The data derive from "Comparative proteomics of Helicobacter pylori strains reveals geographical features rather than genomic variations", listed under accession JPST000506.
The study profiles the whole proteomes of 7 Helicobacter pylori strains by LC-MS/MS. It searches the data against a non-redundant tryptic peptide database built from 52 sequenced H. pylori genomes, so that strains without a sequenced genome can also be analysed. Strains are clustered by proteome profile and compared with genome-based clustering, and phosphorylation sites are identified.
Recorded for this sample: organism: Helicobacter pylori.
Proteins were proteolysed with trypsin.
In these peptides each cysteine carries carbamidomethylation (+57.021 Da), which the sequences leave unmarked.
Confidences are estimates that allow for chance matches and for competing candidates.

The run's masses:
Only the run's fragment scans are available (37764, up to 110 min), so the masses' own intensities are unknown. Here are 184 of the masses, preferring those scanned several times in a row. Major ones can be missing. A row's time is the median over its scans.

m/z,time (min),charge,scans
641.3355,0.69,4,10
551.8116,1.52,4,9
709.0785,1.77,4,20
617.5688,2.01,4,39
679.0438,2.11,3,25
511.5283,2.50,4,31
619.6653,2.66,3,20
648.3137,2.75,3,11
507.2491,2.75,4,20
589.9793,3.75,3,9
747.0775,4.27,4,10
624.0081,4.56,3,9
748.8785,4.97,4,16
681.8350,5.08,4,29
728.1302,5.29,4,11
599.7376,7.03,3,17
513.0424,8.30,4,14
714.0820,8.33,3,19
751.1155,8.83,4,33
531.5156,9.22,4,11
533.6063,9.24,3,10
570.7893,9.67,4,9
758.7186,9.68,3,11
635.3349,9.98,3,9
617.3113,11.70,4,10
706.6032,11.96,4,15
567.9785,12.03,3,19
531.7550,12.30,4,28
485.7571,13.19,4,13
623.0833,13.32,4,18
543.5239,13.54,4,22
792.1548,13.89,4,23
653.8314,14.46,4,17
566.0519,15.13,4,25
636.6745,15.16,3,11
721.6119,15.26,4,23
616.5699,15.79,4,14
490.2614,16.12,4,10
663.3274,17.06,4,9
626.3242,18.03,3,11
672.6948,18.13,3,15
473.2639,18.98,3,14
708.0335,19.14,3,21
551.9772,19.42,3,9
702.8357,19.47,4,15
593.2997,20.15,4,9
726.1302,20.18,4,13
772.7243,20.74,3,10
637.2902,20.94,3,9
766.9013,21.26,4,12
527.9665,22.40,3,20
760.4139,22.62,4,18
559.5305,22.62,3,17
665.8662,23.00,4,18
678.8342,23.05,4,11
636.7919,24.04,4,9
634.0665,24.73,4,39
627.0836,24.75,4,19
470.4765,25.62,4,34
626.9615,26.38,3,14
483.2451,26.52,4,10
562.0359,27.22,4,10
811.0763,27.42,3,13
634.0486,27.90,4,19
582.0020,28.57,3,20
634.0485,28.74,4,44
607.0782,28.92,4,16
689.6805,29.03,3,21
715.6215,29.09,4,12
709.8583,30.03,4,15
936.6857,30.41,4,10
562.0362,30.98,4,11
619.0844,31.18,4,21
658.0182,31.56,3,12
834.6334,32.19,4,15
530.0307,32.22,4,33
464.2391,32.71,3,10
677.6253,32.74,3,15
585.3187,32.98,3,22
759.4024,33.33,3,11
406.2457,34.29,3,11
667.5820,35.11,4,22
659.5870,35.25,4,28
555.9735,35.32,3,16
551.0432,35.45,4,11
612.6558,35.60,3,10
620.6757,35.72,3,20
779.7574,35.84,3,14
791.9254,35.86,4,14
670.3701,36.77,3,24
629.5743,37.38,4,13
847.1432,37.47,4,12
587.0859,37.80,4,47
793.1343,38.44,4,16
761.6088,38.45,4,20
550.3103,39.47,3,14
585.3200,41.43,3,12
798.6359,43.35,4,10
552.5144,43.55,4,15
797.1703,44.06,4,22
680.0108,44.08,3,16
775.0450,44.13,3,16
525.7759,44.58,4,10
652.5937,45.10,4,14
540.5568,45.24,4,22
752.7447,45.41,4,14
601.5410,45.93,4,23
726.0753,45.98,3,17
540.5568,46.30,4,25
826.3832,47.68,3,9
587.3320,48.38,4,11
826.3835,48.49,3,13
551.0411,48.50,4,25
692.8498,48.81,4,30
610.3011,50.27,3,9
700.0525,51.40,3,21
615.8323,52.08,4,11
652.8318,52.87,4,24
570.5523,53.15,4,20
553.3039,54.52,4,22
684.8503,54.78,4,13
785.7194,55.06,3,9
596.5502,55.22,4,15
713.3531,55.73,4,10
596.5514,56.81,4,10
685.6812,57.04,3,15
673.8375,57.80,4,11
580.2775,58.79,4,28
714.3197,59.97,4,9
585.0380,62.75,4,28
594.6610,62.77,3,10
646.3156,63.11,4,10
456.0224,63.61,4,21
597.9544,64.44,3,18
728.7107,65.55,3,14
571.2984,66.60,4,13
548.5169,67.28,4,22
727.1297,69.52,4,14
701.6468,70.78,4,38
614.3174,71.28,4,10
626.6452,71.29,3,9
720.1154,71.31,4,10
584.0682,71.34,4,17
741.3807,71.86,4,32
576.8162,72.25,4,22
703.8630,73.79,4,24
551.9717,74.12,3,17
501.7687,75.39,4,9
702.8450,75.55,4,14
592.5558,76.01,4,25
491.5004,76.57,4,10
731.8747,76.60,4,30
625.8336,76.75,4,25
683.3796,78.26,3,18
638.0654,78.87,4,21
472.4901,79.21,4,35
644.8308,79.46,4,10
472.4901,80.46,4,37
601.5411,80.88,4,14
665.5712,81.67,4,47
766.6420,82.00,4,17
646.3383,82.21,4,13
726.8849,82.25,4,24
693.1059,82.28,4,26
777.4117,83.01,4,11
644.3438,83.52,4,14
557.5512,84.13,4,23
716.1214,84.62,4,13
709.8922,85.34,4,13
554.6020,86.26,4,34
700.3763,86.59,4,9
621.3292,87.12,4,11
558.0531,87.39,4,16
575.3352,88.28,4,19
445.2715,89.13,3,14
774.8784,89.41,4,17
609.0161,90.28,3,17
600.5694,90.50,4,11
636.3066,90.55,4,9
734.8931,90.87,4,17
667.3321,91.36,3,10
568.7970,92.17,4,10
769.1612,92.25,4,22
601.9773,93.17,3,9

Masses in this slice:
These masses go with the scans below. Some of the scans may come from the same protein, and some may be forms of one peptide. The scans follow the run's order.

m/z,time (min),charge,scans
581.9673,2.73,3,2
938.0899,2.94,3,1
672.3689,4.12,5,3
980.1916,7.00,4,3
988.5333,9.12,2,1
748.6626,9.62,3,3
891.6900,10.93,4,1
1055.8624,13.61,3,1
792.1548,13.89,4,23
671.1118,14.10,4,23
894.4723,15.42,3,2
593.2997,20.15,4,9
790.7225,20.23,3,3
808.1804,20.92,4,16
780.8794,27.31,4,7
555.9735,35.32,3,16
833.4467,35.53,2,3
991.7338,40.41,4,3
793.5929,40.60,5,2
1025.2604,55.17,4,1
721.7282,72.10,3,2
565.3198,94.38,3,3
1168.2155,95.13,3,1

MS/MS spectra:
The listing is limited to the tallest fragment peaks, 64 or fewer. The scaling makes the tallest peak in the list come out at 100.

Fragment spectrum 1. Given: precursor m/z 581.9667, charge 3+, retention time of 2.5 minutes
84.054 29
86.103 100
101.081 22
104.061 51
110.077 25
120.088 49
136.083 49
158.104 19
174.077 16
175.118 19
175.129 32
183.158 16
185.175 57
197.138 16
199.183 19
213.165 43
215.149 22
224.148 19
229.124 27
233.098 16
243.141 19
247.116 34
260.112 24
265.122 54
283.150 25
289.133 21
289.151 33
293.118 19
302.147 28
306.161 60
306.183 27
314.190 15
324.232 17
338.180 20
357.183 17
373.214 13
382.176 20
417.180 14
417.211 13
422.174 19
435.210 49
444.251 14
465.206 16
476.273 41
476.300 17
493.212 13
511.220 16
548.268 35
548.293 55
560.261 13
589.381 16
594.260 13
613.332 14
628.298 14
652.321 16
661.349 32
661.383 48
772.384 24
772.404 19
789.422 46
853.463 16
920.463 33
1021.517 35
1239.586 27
Labelled peaks: y1 175.12; y2-NH3 289.13; y2 306.16; y3 435.21; y4 548.29; y6-NH3 772.40; y6 789.42; y7 920.46; y8 1021.52
Match: IVEYFATMQLLEMR (almost certain)
From: Lon protease (lon, A0A6F8EKQ1)

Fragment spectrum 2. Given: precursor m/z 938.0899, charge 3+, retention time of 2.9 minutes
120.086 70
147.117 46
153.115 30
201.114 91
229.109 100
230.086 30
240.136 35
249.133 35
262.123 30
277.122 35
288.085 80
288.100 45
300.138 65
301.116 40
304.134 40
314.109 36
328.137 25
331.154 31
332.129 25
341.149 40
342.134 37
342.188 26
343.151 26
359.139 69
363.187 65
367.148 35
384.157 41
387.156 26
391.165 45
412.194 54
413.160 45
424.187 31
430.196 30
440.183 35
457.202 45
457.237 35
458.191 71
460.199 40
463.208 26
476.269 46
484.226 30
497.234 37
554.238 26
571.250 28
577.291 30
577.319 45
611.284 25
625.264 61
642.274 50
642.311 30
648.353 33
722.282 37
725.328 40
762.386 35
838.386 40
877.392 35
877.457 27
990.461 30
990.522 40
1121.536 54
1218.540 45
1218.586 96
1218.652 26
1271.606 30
Labelled peaks: b3 288.09; int PMA 300.14; int DNA 301.12; y3 363.19; b4 387.16; int FEF 424.19; a5 430.20; b5-H2O 440.18; b5 458.19; y4 476.27; int PMIDN 571.25; y5 577.32; y6 648.35; y7 762.39; y9 990.52; y10 1121.54; y11 1218.59; y12-H2O 1271.61
Match: GDDVAVSNFEFNPMAPMIDNATLSEK (about even) / GDDVAVSNFEFNPMAPMLDNATLSEK (about even)
Leucine and isoleucine cannot be told apart here.
From: Flagellar M-ring protein (BB413_03765, A0A2A6XDU5)

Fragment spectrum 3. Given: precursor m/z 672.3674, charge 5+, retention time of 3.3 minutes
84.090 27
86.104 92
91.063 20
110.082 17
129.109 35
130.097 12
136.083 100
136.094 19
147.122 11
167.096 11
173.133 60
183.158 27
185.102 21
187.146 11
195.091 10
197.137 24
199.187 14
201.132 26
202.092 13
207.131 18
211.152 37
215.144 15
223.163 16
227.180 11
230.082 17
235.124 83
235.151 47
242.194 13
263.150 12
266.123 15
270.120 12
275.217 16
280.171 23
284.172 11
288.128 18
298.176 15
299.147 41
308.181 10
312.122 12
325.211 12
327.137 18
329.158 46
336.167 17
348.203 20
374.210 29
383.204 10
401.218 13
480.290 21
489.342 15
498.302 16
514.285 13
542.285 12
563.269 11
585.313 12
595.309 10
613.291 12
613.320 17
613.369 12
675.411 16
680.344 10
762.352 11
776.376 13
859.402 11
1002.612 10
Labelled peaks: y4 489.34; b5-H2O 498.30; y6 675.41; y9 1002.61
Match: SLITTPIYYVNDVPHIGHAYTTLIADTLKK (about even)
From: Methionine--tRNA ligase (metG, A0ABD7CCK1), if the peptide is right

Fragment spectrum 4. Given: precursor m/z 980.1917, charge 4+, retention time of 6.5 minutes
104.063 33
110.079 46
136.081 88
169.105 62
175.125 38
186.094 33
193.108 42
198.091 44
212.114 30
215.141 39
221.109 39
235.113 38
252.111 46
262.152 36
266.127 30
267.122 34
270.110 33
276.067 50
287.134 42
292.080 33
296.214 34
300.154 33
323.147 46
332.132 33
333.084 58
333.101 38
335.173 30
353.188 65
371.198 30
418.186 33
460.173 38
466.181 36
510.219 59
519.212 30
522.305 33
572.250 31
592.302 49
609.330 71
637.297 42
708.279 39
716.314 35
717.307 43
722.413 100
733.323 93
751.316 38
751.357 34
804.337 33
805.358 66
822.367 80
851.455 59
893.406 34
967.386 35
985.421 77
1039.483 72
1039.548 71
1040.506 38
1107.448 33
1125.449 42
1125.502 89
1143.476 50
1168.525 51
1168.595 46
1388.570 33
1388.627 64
Labelled peaks: a2 215.14; y2 262.15; int TQG 287.13; int CDG 333.08; b3-H2O 353.19; b3 371.20; y4 522.31; b10^2 572.25; y5-NH3 592.30; y5 609.33; b5 637.30; y6 722.41; b6-H2O 733.32; b6 751.32; b7-NH3 805.36; b7 822.37; y7 851.46; b8 985.42; b10-H2O 1125.50; b10 1143.48; y12 1388.63
Match: ELQEHNAYASVASGVPAMCDGITQGYEGMELSLFSR (highly likely)
From: Phosphogluconate dehydratase (edd, Q9ZKB3)

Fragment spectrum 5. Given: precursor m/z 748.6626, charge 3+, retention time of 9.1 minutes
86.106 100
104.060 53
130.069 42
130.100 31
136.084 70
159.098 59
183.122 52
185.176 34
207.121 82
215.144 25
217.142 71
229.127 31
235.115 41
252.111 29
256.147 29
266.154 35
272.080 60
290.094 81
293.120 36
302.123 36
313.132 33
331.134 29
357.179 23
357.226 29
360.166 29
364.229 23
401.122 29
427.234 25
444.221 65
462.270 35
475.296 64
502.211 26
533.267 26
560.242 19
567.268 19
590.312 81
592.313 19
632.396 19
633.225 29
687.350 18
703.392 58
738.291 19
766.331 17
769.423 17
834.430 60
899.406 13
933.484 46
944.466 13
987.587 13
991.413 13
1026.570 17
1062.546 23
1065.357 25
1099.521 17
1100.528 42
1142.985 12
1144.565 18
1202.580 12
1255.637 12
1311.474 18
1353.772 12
Labelled peaks: y5 590.31; y6 703.39; y7 834.43; y9 1062.55; b10 1311.47
Match: AYECELDDWEVMIDTNIK (highly likely)
From: SDR family oxidoreductase (ECC12_06185, A0A438PQW4)

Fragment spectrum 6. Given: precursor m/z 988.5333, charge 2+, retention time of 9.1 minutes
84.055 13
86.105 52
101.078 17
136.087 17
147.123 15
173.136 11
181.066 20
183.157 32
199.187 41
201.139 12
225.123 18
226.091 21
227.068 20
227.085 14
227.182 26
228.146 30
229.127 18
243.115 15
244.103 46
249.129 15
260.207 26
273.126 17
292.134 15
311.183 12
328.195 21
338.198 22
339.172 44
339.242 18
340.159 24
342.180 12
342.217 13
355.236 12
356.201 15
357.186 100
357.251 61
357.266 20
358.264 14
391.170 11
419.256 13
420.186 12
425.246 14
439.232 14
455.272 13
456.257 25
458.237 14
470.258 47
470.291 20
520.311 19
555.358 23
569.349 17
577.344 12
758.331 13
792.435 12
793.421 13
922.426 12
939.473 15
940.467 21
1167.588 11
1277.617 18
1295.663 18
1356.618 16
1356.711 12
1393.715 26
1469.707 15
Labelled peaks: y3-H2O 339.24; b3 355.24; y3 357.25; b4 470.26; y4 520.31; y5 577.34; y7 792.44
Match: IIQDLVQNIFTNGYPLK (highly likely)
From: 5'-nucleotidase SurE (surE, A0ABD7CCJ2)

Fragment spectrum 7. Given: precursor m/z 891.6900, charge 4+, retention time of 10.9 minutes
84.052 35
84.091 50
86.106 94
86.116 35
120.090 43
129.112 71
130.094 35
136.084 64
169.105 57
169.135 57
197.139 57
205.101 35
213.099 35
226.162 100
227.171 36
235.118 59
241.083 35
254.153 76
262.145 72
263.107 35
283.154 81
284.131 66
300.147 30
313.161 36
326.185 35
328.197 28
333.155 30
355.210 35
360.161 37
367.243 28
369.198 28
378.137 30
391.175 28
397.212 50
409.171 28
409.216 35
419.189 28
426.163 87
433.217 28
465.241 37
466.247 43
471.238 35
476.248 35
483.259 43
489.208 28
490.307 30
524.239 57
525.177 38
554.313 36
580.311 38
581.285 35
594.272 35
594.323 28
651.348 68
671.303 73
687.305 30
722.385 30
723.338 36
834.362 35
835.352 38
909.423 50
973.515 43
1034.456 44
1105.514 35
Labelled peaks: b2-H2O 241.08; y2 262.15; y6-NH3^2 409.17; y3 409.22; y4 524.24; y5 671.30; b13-H2O^2 723.34; y6 834.36; y9 1105.51
Match: EEPKEEPAPVVEEKPAVESGTIIASIYFDFDK (about even)
From: Peptidoglycan-binding protein (AA973_05025, A0A1A9HBS1), if the peptide is right

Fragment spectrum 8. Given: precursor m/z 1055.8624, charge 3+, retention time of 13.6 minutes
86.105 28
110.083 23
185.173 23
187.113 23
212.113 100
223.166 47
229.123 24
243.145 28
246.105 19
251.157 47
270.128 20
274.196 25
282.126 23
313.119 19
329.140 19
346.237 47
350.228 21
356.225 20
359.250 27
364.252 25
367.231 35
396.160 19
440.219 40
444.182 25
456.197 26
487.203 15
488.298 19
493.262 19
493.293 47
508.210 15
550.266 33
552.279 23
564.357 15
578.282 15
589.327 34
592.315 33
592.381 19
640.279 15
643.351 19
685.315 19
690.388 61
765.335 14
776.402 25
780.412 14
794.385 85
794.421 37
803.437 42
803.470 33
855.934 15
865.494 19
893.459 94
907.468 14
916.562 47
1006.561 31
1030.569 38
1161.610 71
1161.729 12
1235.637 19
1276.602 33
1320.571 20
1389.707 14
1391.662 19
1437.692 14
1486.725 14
Labelled peaks: int PNLD 440.22; y5 589.33; y6 690.39; b7-H2O 776.40; y7 803.47; y15-H2O^2 855.93; b8 893.46; y8 916.56; b9 1006.56; y9 1030.57; y10 1161.61; b11 1235.64
Match: HLIEVSDVINDTTQPNLDMNLLTTEIAR (highly likely)
From: Penicillin-binding protein activator LpoB (lpoB, A0AB37UYN0)

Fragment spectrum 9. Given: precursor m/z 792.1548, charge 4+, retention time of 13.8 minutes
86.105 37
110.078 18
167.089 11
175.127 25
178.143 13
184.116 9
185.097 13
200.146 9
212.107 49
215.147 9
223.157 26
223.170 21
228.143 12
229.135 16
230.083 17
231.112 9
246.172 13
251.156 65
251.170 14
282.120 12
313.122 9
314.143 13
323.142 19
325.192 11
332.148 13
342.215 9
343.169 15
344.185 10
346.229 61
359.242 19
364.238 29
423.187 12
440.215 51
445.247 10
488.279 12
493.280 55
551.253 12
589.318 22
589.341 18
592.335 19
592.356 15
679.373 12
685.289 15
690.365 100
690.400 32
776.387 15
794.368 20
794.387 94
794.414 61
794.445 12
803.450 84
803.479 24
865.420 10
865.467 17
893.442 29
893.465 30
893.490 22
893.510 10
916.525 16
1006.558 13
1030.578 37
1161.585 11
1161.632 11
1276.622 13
Same neutral mass as scan 8, at another charge and at about the same time. Shared peaks include scan 8's b8, b9, y5, y9 and y10.
Labelled peaks: a2 223.16; y2-H2O 228.14; y3-NH3 342.22; b3-H2O 346.23; y3 359.24; b3 364.24; int PNLD 440.22; y4 488.28; b4 493.28; y5 589.34; b5 592.34; b6 679.37; y6 690.37; b7-H2O 776.39; b7 794.41; y7 803.45; b8 893.47; b9 1006.56; y9 1030.58; y10 1161.63
Match: HLIEVSDVINDTTQPNLDMNLLTTEIAR (almost certain)
From: Penicillin-binding protein activator LpoB (lpoB, A0AB37UYN0)

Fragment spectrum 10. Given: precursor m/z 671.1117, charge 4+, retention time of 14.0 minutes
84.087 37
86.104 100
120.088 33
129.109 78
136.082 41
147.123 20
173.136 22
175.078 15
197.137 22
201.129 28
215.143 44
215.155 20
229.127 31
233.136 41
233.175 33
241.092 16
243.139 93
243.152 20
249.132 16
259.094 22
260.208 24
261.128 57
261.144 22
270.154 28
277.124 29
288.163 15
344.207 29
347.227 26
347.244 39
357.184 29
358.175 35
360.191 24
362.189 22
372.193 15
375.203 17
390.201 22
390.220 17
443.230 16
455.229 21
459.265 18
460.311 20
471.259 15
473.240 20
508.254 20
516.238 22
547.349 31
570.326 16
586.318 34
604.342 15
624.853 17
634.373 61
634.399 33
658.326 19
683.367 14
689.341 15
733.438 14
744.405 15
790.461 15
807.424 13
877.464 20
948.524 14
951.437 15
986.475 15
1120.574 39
Labelled peaks: a2 215.14; y3 347.23; int PYV 360.19; b3-H2O 372.19; b3 390.20; y4 460.31; y5 547.35; b5-H2O 586.32; b5 604.34; y13^2 624.85; y6 634.37; b6-H2O 683.37; y7 733.44; y8 790.46; y10 948.52; y12 1120.57
Match: IEFLTPYVVEEIKGDASGVSSLSIK (highly likely)
From: Thioredoxin reductase (trxB, A0AAE7ANH4)

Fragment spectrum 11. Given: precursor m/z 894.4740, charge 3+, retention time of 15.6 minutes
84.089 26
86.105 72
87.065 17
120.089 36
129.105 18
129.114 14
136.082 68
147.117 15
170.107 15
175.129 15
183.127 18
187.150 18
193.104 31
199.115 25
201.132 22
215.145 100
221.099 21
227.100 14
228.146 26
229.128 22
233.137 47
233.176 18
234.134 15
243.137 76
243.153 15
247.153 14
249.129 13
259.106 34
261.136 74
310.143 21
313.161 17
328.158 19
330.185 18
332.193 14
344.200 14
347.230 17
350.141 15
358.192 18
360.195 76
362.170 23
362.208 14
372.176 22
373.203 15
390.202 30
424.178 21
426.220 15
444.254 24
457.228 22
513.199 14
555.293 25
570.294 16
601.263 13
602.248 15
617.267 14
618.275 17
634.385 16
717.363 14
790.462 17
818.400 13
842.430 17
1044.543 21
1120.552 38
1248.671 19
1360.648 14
The same neutral mass as scan 10, at another charge, but 2 min later. Recurring here: scan 10's b3, y3, y6 and y8.
Labelled peaks: b2 243.14; y3 347.23; a3 362.21; b3 390.20; y6 634.39; y8 790.46; y13 1248.67
Match: IEFLTPYVVEEIKGDASGVSSLSIK (highly likely)
From: Thioredoxin reductase (trxB, A0AAE7ANH4)

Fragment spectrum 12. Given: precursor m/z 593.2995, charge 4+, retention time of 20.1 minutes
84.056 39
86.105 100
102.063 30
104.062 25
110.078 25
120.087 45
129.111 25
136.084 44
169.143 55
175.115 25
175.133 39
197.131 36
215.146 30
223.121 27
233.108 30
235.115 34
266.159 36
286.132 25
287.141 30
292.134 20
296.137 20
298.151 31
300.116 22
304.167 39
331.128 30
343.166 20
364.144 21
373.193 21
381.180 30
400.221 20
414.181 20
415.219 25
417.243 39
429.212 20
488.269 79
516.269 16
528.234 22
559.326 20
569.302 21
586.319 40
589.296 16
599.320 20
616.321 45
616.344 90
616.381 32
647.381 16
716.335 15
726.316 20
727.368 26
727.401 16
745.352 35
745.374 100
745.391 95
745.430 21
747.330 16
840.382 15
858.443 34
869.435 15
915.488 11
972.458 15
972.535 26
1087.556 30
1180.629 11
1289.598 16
Labelled peaks: y2-NH3 287.14; y2 304.17; y6^2 373.19; y3-NH3 400.22; y3 417.24; y5-NH3 599.32; y5 616.34; y6-H2O 727.37; y6 745.39; y8 972.54; y9 1087.56
Match: YSMPVSFGVLTTDNIEQAIER (highly likely)
From: 6,7-dimethyl-8-ribityllumazine synthase (ribH, A0A6F8EW73)

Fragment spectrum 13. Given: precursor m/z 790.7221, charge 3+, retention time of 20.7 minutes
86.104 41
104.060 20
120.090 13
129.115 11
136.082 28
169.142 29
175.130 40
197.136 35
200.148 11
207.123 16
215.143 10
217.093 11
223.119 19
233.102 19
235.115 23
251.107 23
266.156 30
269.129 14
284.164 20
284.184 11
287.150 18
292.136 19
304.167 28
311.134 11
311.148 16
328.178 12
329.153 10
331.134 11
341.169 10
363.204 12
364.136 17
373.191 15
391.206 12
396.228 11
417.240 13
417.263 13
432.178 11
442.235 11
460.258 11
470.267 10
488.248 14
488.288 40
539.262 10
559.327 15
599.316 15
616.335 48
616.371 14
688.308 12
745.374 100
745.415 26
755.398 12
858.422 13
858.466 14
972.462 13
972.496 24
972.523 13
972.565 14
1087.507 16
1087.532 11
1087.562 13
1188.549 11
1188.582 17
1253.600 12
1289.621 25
Same neutral mass as scan 12, at another charge. Recurring here: that scan's y2, y3, y5, y6, y6^2, y8 and y9.
Labelled peaks: Imm-R 129.12; b2 251.11; y2 304.17; b3-H2O 364.14; y6^2 373.19; y3 417.24; y4-H2O 470.27; int PVSFG 488.25; y4 488.29; y5-NH3 599.32; y5 616.34; y6 745.37; y7 858.47; y8 972.52; y9 1087.53; y10 1188.58; y11 1289.62
Match: YSMPVSFGVLTTDNIEQAIER (almost certain)
From: 6,7-dimethyl-8-ribityllumazine synthase (ribH, A0A6F8EW73)

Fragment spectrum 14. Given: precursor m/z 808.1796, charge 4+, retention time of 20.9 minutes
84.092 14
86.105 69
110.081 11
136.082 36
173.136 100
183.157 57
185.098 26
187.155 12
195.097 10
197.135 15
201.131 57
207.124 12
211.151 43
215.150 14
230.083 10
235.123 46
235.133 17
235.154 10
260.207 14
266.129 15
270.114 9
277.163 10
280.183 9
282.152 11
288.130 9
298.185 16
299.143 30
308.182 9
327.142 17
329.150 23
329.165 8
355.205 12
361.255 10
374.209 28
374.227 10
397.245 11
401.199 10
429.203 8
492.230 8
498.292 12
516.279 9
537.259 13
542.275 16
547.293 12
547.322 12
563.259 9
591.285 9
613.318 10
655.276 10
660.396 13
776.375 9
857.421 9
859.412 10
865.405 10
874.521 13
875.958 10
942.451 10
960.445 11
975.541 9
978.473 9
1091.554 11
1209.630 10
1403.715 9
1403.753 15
Labelled peaks: b4-H2O 397.25; b5-H2O 498.29; y6 660.40; y8 874.52; y13 1403.75
Match: SLITTPIYYVNDVPHIGHAYTTLIADTLK (about even)
From: Methionine--tRNA ligase (metG, A0ABD7CCK1), if the peptide is right

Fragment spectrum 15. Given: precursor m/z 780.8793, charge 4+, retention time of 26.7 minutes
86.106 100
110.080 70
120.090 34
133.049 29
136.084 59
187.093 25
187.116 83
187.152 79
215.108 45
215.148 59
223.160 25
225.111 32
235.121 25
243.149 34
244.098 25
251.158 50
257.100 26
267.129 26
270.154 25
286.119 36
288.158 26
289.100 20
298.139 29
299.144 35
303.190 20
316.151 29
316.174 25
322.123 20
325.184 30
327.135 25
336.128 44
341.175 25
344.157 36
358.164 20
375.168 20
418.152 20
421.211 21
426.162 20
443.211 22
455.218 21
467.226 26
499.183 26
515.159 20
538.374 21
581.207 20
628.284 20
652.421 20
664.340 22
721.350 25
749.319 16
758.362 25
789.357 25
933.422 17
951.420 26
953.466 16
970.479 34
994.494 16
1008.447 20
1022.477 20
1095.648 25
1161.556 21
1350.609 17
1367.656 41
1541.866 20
Labelled peaks: none
Match: no reliable match

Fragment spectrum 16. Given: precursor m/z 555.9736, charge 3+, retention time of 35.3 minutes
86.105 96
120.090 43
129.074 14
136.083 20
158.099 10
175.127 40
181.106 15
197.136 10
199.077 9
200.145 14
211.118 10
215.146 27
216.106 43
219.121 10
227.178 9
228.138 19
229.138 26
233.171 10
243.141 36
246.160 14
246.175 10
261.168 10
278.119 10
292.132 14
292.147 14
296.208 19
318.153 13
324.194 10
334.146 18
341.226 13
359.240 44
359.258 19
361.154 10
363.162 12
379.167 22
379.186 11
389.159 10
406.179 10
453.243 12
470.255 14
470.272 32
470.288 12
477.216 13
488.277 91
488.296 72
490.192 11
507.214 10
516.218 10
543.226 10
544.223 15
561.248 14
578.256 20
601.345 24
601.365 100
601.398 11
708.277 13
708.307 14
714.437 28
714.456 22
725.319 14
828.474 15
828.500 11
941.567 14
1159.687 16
Labelled peaks: y2 246.16; y3 359.24; b3-H2O 361.15; b3 379.17; y4-H2O 470.27; y4 488.28; b4-NH3 490.19; b4 507.21; b5 578.26; y5 601.37; b6-NH3 708.31; y6 714.46; b6 725.32; y7 828.50; y8 941.57; y10 1159.69
Match: TNYQAFLNLLEIAR (almost certain)
From: ADP-glyceromanno-heptose 6-epimerase (rfaD, A0ABD7CDC5)

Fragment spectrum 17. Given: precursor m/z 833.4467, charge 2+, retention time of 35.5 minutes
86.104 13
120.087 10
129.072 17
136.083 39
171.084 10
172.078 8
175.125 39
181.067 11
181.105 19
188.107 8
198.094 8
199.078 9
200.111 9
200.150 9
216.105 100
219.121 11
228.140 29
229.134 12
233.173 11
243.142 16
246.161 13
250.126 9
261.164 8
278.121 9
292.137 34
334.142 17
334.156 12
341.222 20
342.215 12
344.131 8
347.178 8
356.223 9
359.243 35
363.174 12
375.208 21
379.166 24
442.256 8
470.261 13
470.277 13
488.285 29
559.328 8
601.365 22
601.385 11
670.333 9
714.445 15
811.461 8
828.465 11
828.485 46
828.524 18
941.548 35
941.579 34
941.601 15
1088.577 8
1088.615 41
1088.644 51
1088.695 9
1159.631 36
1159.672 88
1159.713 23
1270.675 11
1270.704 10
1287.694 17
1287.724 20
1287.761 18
Same neutral mass as scan 16, in a different charge state and at about the same time. The peaks in common include that scan's y2, y3, y4, y5, y6, y7, y8 and y10.
Labelled peaks: y2 246.16; y3-NH3 342.22; y3 359.24; b3 379.17; int NLLE 470.26; y4-H2O 470.28; y4 488.29; y5 601.37; y6 714.45; y7-NH3 811.46; y7 828.49; y8 941.58; y9 1088.64; y10 1159.67; y11-NH3 1270.70; y11 1287.72
Match: TNYQAFLNLLEIAR (almost certain)
From: ADP-glyceromanno-heptose 6-epimerase (rfaD, A0ABD7CDC5)

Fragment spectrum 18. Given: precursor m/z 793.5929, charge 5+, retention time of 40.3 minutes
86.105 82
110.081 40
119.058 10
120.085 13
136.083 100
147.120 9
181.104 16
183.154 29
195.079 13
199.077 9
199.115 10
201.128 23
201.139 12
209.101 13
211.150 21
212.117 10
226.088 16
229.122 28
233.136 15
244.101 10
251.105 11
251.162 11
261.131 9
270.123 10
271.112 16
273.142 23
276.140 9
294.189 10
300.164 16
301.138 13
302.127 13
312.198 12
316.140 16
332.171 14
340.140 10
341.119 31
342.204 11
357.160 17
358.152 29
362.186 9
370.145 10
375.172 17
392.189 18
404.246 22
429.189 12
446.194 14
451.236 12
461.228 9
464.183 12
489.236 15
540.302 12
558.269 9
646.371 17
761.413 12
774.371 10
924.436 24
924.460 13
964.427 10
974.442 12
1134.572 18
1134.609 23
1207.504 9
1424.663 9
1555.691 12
Labelled peaks: b2-NH3 195.08; b3-H2O 357.16; b3 375.17; y4 404.25; y6 646.37; y7 761.41; y8 924.46; b8-H2O 964.43; y10 1134.61
Match: NPYAFFQNHTQAHIEPTILDLDYTPLYDLESGIK (about even)
From: ADP-glyceromanno-heptose 6-epimerase (rfaD, A0ABD7CDC5), if the peptide is right

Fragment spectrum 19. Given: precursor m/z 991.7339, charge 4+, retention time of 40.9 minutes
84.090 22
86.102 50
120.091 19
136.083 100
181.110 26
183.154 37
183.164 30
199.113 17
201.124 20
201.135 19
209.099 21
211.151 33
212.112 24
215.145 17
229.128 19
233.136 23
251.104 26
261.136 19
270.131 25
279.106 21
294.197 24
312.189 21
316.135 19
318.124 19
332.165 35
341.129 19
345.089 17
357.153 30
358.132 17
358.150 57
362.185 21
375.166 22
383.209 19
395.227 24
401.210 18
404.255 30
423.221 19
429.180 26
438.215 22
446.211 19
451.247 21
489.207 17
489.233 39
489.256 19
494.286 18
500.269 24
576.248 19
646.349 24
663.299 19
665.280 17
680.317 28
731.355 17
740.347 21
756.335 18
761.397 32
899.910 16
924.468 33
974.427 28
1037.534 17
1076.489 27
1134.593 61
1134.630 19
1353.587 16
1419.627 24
Labelled peaks: int PTI 312.19; b3-H2O 357.15; b3 375.17; y4 404.26; b4-NH3 429.18; b4 446.21; int PLYD 489.23; b5-NH3 576.25; int PLYDLE 731.36; b6 740.35; y7 761.40; b15^2 899.91; y8 924.47; y9 1037.53; y10 1134.59; b12 1419.63
Match: NPYAFFQNHTQAHIEPTILDLDYTPLYDLESGIK (highly likely)
From: ADP-glyceromanno-heptose 6-epimerase (rfaD, A0ABD7CDC5)

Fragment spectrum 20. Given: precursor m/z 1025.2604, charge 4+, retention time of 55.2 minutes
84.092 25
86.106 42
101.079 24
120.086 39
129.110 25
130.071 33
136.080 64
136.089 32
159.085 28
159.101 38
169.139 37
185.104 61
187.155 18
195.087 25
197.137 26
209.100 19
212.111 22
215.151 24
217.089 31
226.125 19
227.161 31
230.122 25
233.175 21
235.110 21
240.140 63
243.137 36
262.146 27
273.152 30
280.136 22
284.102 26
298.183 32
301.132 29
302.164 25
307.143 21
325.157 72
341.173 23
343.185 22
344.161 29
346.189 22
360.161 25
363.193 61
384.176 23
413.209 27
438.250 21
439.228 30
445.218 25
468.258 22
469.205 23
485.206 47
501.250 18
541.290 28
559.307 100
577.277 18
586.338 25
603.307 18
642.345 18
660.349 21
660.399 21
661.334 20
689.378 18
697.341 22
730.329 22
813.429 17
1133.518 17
Labelled peaks: none
Match: no reliable match

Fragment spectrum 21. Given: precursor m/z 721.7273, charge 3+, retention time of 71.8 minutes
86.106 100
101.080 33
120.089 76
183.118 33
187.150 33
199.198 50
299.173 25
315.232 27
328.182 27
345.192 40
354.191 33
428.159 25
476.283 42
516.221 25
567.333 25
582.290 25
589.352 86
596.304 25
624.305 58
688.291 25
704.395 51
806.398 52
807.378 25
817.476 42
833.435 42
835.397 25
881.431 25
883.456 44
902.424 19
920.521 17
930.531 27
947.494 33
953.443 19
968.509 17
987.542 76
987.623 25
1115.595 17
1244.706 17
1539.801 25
Labelled peaks: y4 476.28; y6 704.40; b7 806.40; y7 817.48
Match: KNEVTSFIEQGLLDLSITR (highly likely)
From: Methionine--tRNA ligase (metG, A0ABD7CCK1)

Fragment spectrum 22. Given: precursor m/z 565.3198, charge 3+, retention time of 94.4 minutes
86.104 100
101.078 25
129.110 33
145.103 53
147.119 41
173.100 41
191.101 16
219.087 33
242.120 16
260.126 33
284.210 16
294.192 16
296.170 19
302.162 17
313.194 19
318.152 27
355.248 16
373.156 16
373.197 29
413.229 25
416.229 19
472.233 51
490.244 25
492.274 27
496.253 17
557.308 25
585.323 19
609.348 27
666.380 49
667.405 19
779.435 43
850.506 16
Labelled peaks: b3 260.13; b4-H2O 373.16; y4 496.25; y5 609.35; y7 779.44
Match: TASMVLQLALGIMAFK (highly likely)
From: ADP-glyceromanno-heptose 6-epimerase (rfaD, A0ABD7CDC5)

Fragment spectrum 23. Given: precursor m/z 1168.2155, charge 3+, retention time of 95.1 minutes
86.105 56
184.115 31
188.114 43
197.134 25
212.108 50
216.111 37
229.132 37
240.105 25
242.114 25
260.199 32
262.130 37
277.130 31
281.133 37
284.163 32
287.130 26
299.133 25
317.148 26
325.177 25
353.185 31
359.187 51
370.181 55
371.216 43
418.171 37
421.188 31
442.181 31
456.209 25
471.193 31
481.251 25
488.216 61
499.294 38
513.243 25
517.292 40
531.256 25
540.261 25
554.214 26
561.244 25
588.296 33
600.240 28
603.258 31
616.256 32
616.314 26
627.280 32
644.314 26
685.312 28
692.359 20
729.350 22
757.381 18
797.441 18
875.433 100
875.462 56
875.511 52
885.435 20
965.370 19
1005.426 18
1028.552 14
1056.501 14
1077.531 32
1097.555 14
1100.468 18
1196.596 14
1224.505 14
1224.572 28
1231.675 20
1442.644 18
Labelled peaks: y2 260.20; b3-H2O 299.13; b3 317.15; y4-H2O 499.29; y4 517.29; b6 588.30; b7-NH3 685.31; y7 875.46; y9 1077.53; y10 1224.57; y12 1442.64
Match: NTTASINSTDLLLTANAMLDSMFSDPNFEQLK (highly likely)
From: Penicillin-binding protein activator LpoB (lpoB, A0AB37UYN0)

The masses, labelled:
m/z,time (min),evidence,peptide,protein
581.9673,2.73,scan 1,IVEYFATMQLLEMR,lon
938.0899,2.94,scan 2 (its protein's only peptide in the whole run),GDDVAVSNFEFNPMAPMIDNATLSEK (I or L uncertain),Flagellar M-ring protein (A0A2A6XDU5) (rests on one peptide)
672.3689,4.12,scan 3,SLITTPIYYVNDVPHIGHAYTTLIADTLKK (uncertain),"metG, if the peptide is right"
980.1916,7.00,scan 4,ELQEHNAYASVASGVPAMCDGITQGYEGMELSLFSR,edd
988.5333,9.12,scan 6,IIQDLVQNIFTNGYPLK,surE
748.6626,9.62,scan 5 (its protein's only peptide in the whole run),AYECELDDWEVMIDTNIK,SDR family oxidoreductase (A0A438PQW4) (rests on one peptide)
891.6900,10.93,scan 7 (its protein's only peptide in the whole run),EEPKEEPAPVVEEKPAVESGTIIASIYFDFDK (uncertain),"Peptidoglycan-binding protein (A0A1A9HBS1), if the peptide is right (rests on one peptide)"
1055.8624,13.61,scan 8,HLIEVSDVINDTTQPNLDMNLLTTEIAR,lpoB
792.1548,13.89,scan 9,HLIEVSDVINDTTQPNLDMNLLTTEIAR,lpoB
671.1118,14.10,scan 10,IEFLTPYVVEEIKGDASGVSSLSIK,trxB
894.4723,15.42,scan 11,IEFLTPYVVEEIKGDASGVSSLSIK,trxB
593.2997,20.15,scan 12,YSMPVSFGVLTTDNIEQAIER,ribH
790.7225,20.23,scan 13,YSMPVSFGVLTTDNIEQAIER,ribH
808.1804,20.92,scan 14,SLITTPIYYVNDVPHIGHAYTTLIADTLK (uncertain),"metG, if the peptide is right"
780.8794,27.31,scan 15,unlabelled,-
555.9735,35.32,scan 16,TNYQAFLNLLEIAR,rfaD
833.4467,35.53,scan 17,TNYQAFLNLLEIAR,rfaD
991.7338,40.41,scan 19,NPYAFFQNHTQAHIEPTILDLDYTPLYDLESGIK,rfaD
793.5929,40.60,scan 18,NPYAFFQNHTQAHIEPTILDLDYTPLYDLESGIK (uncertain),"rfaD, if the peptide is right"
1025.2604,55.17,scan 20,unlabelled,-
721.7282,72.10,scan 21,KNEVTSFIEQGLLDLSITR,metG
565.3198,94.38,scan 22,TASMVLQLALGIMAFK,rfaD
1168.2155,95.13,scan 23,NTTASINSTDLLLTANAMLDSMFSDPNFEQLK,lpoB

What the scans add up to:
- Scans 8, 9 and 23: 2 peptides of Penicillin-binding protein activator LpoB (lpoB, A0AB37UYN0). These scans cover residues 39-70 and 73-100 of its 210 residues.
- Scans 16, 17, 19 and 22: 3 peptides of ADP-glyceromanno-heptose 6-epimerase (rfaD, A0ABD7CDC5). These scans cover residues 114-127, 200-215 and 282-315 of its 330 residues. Scan 18 may belong here too.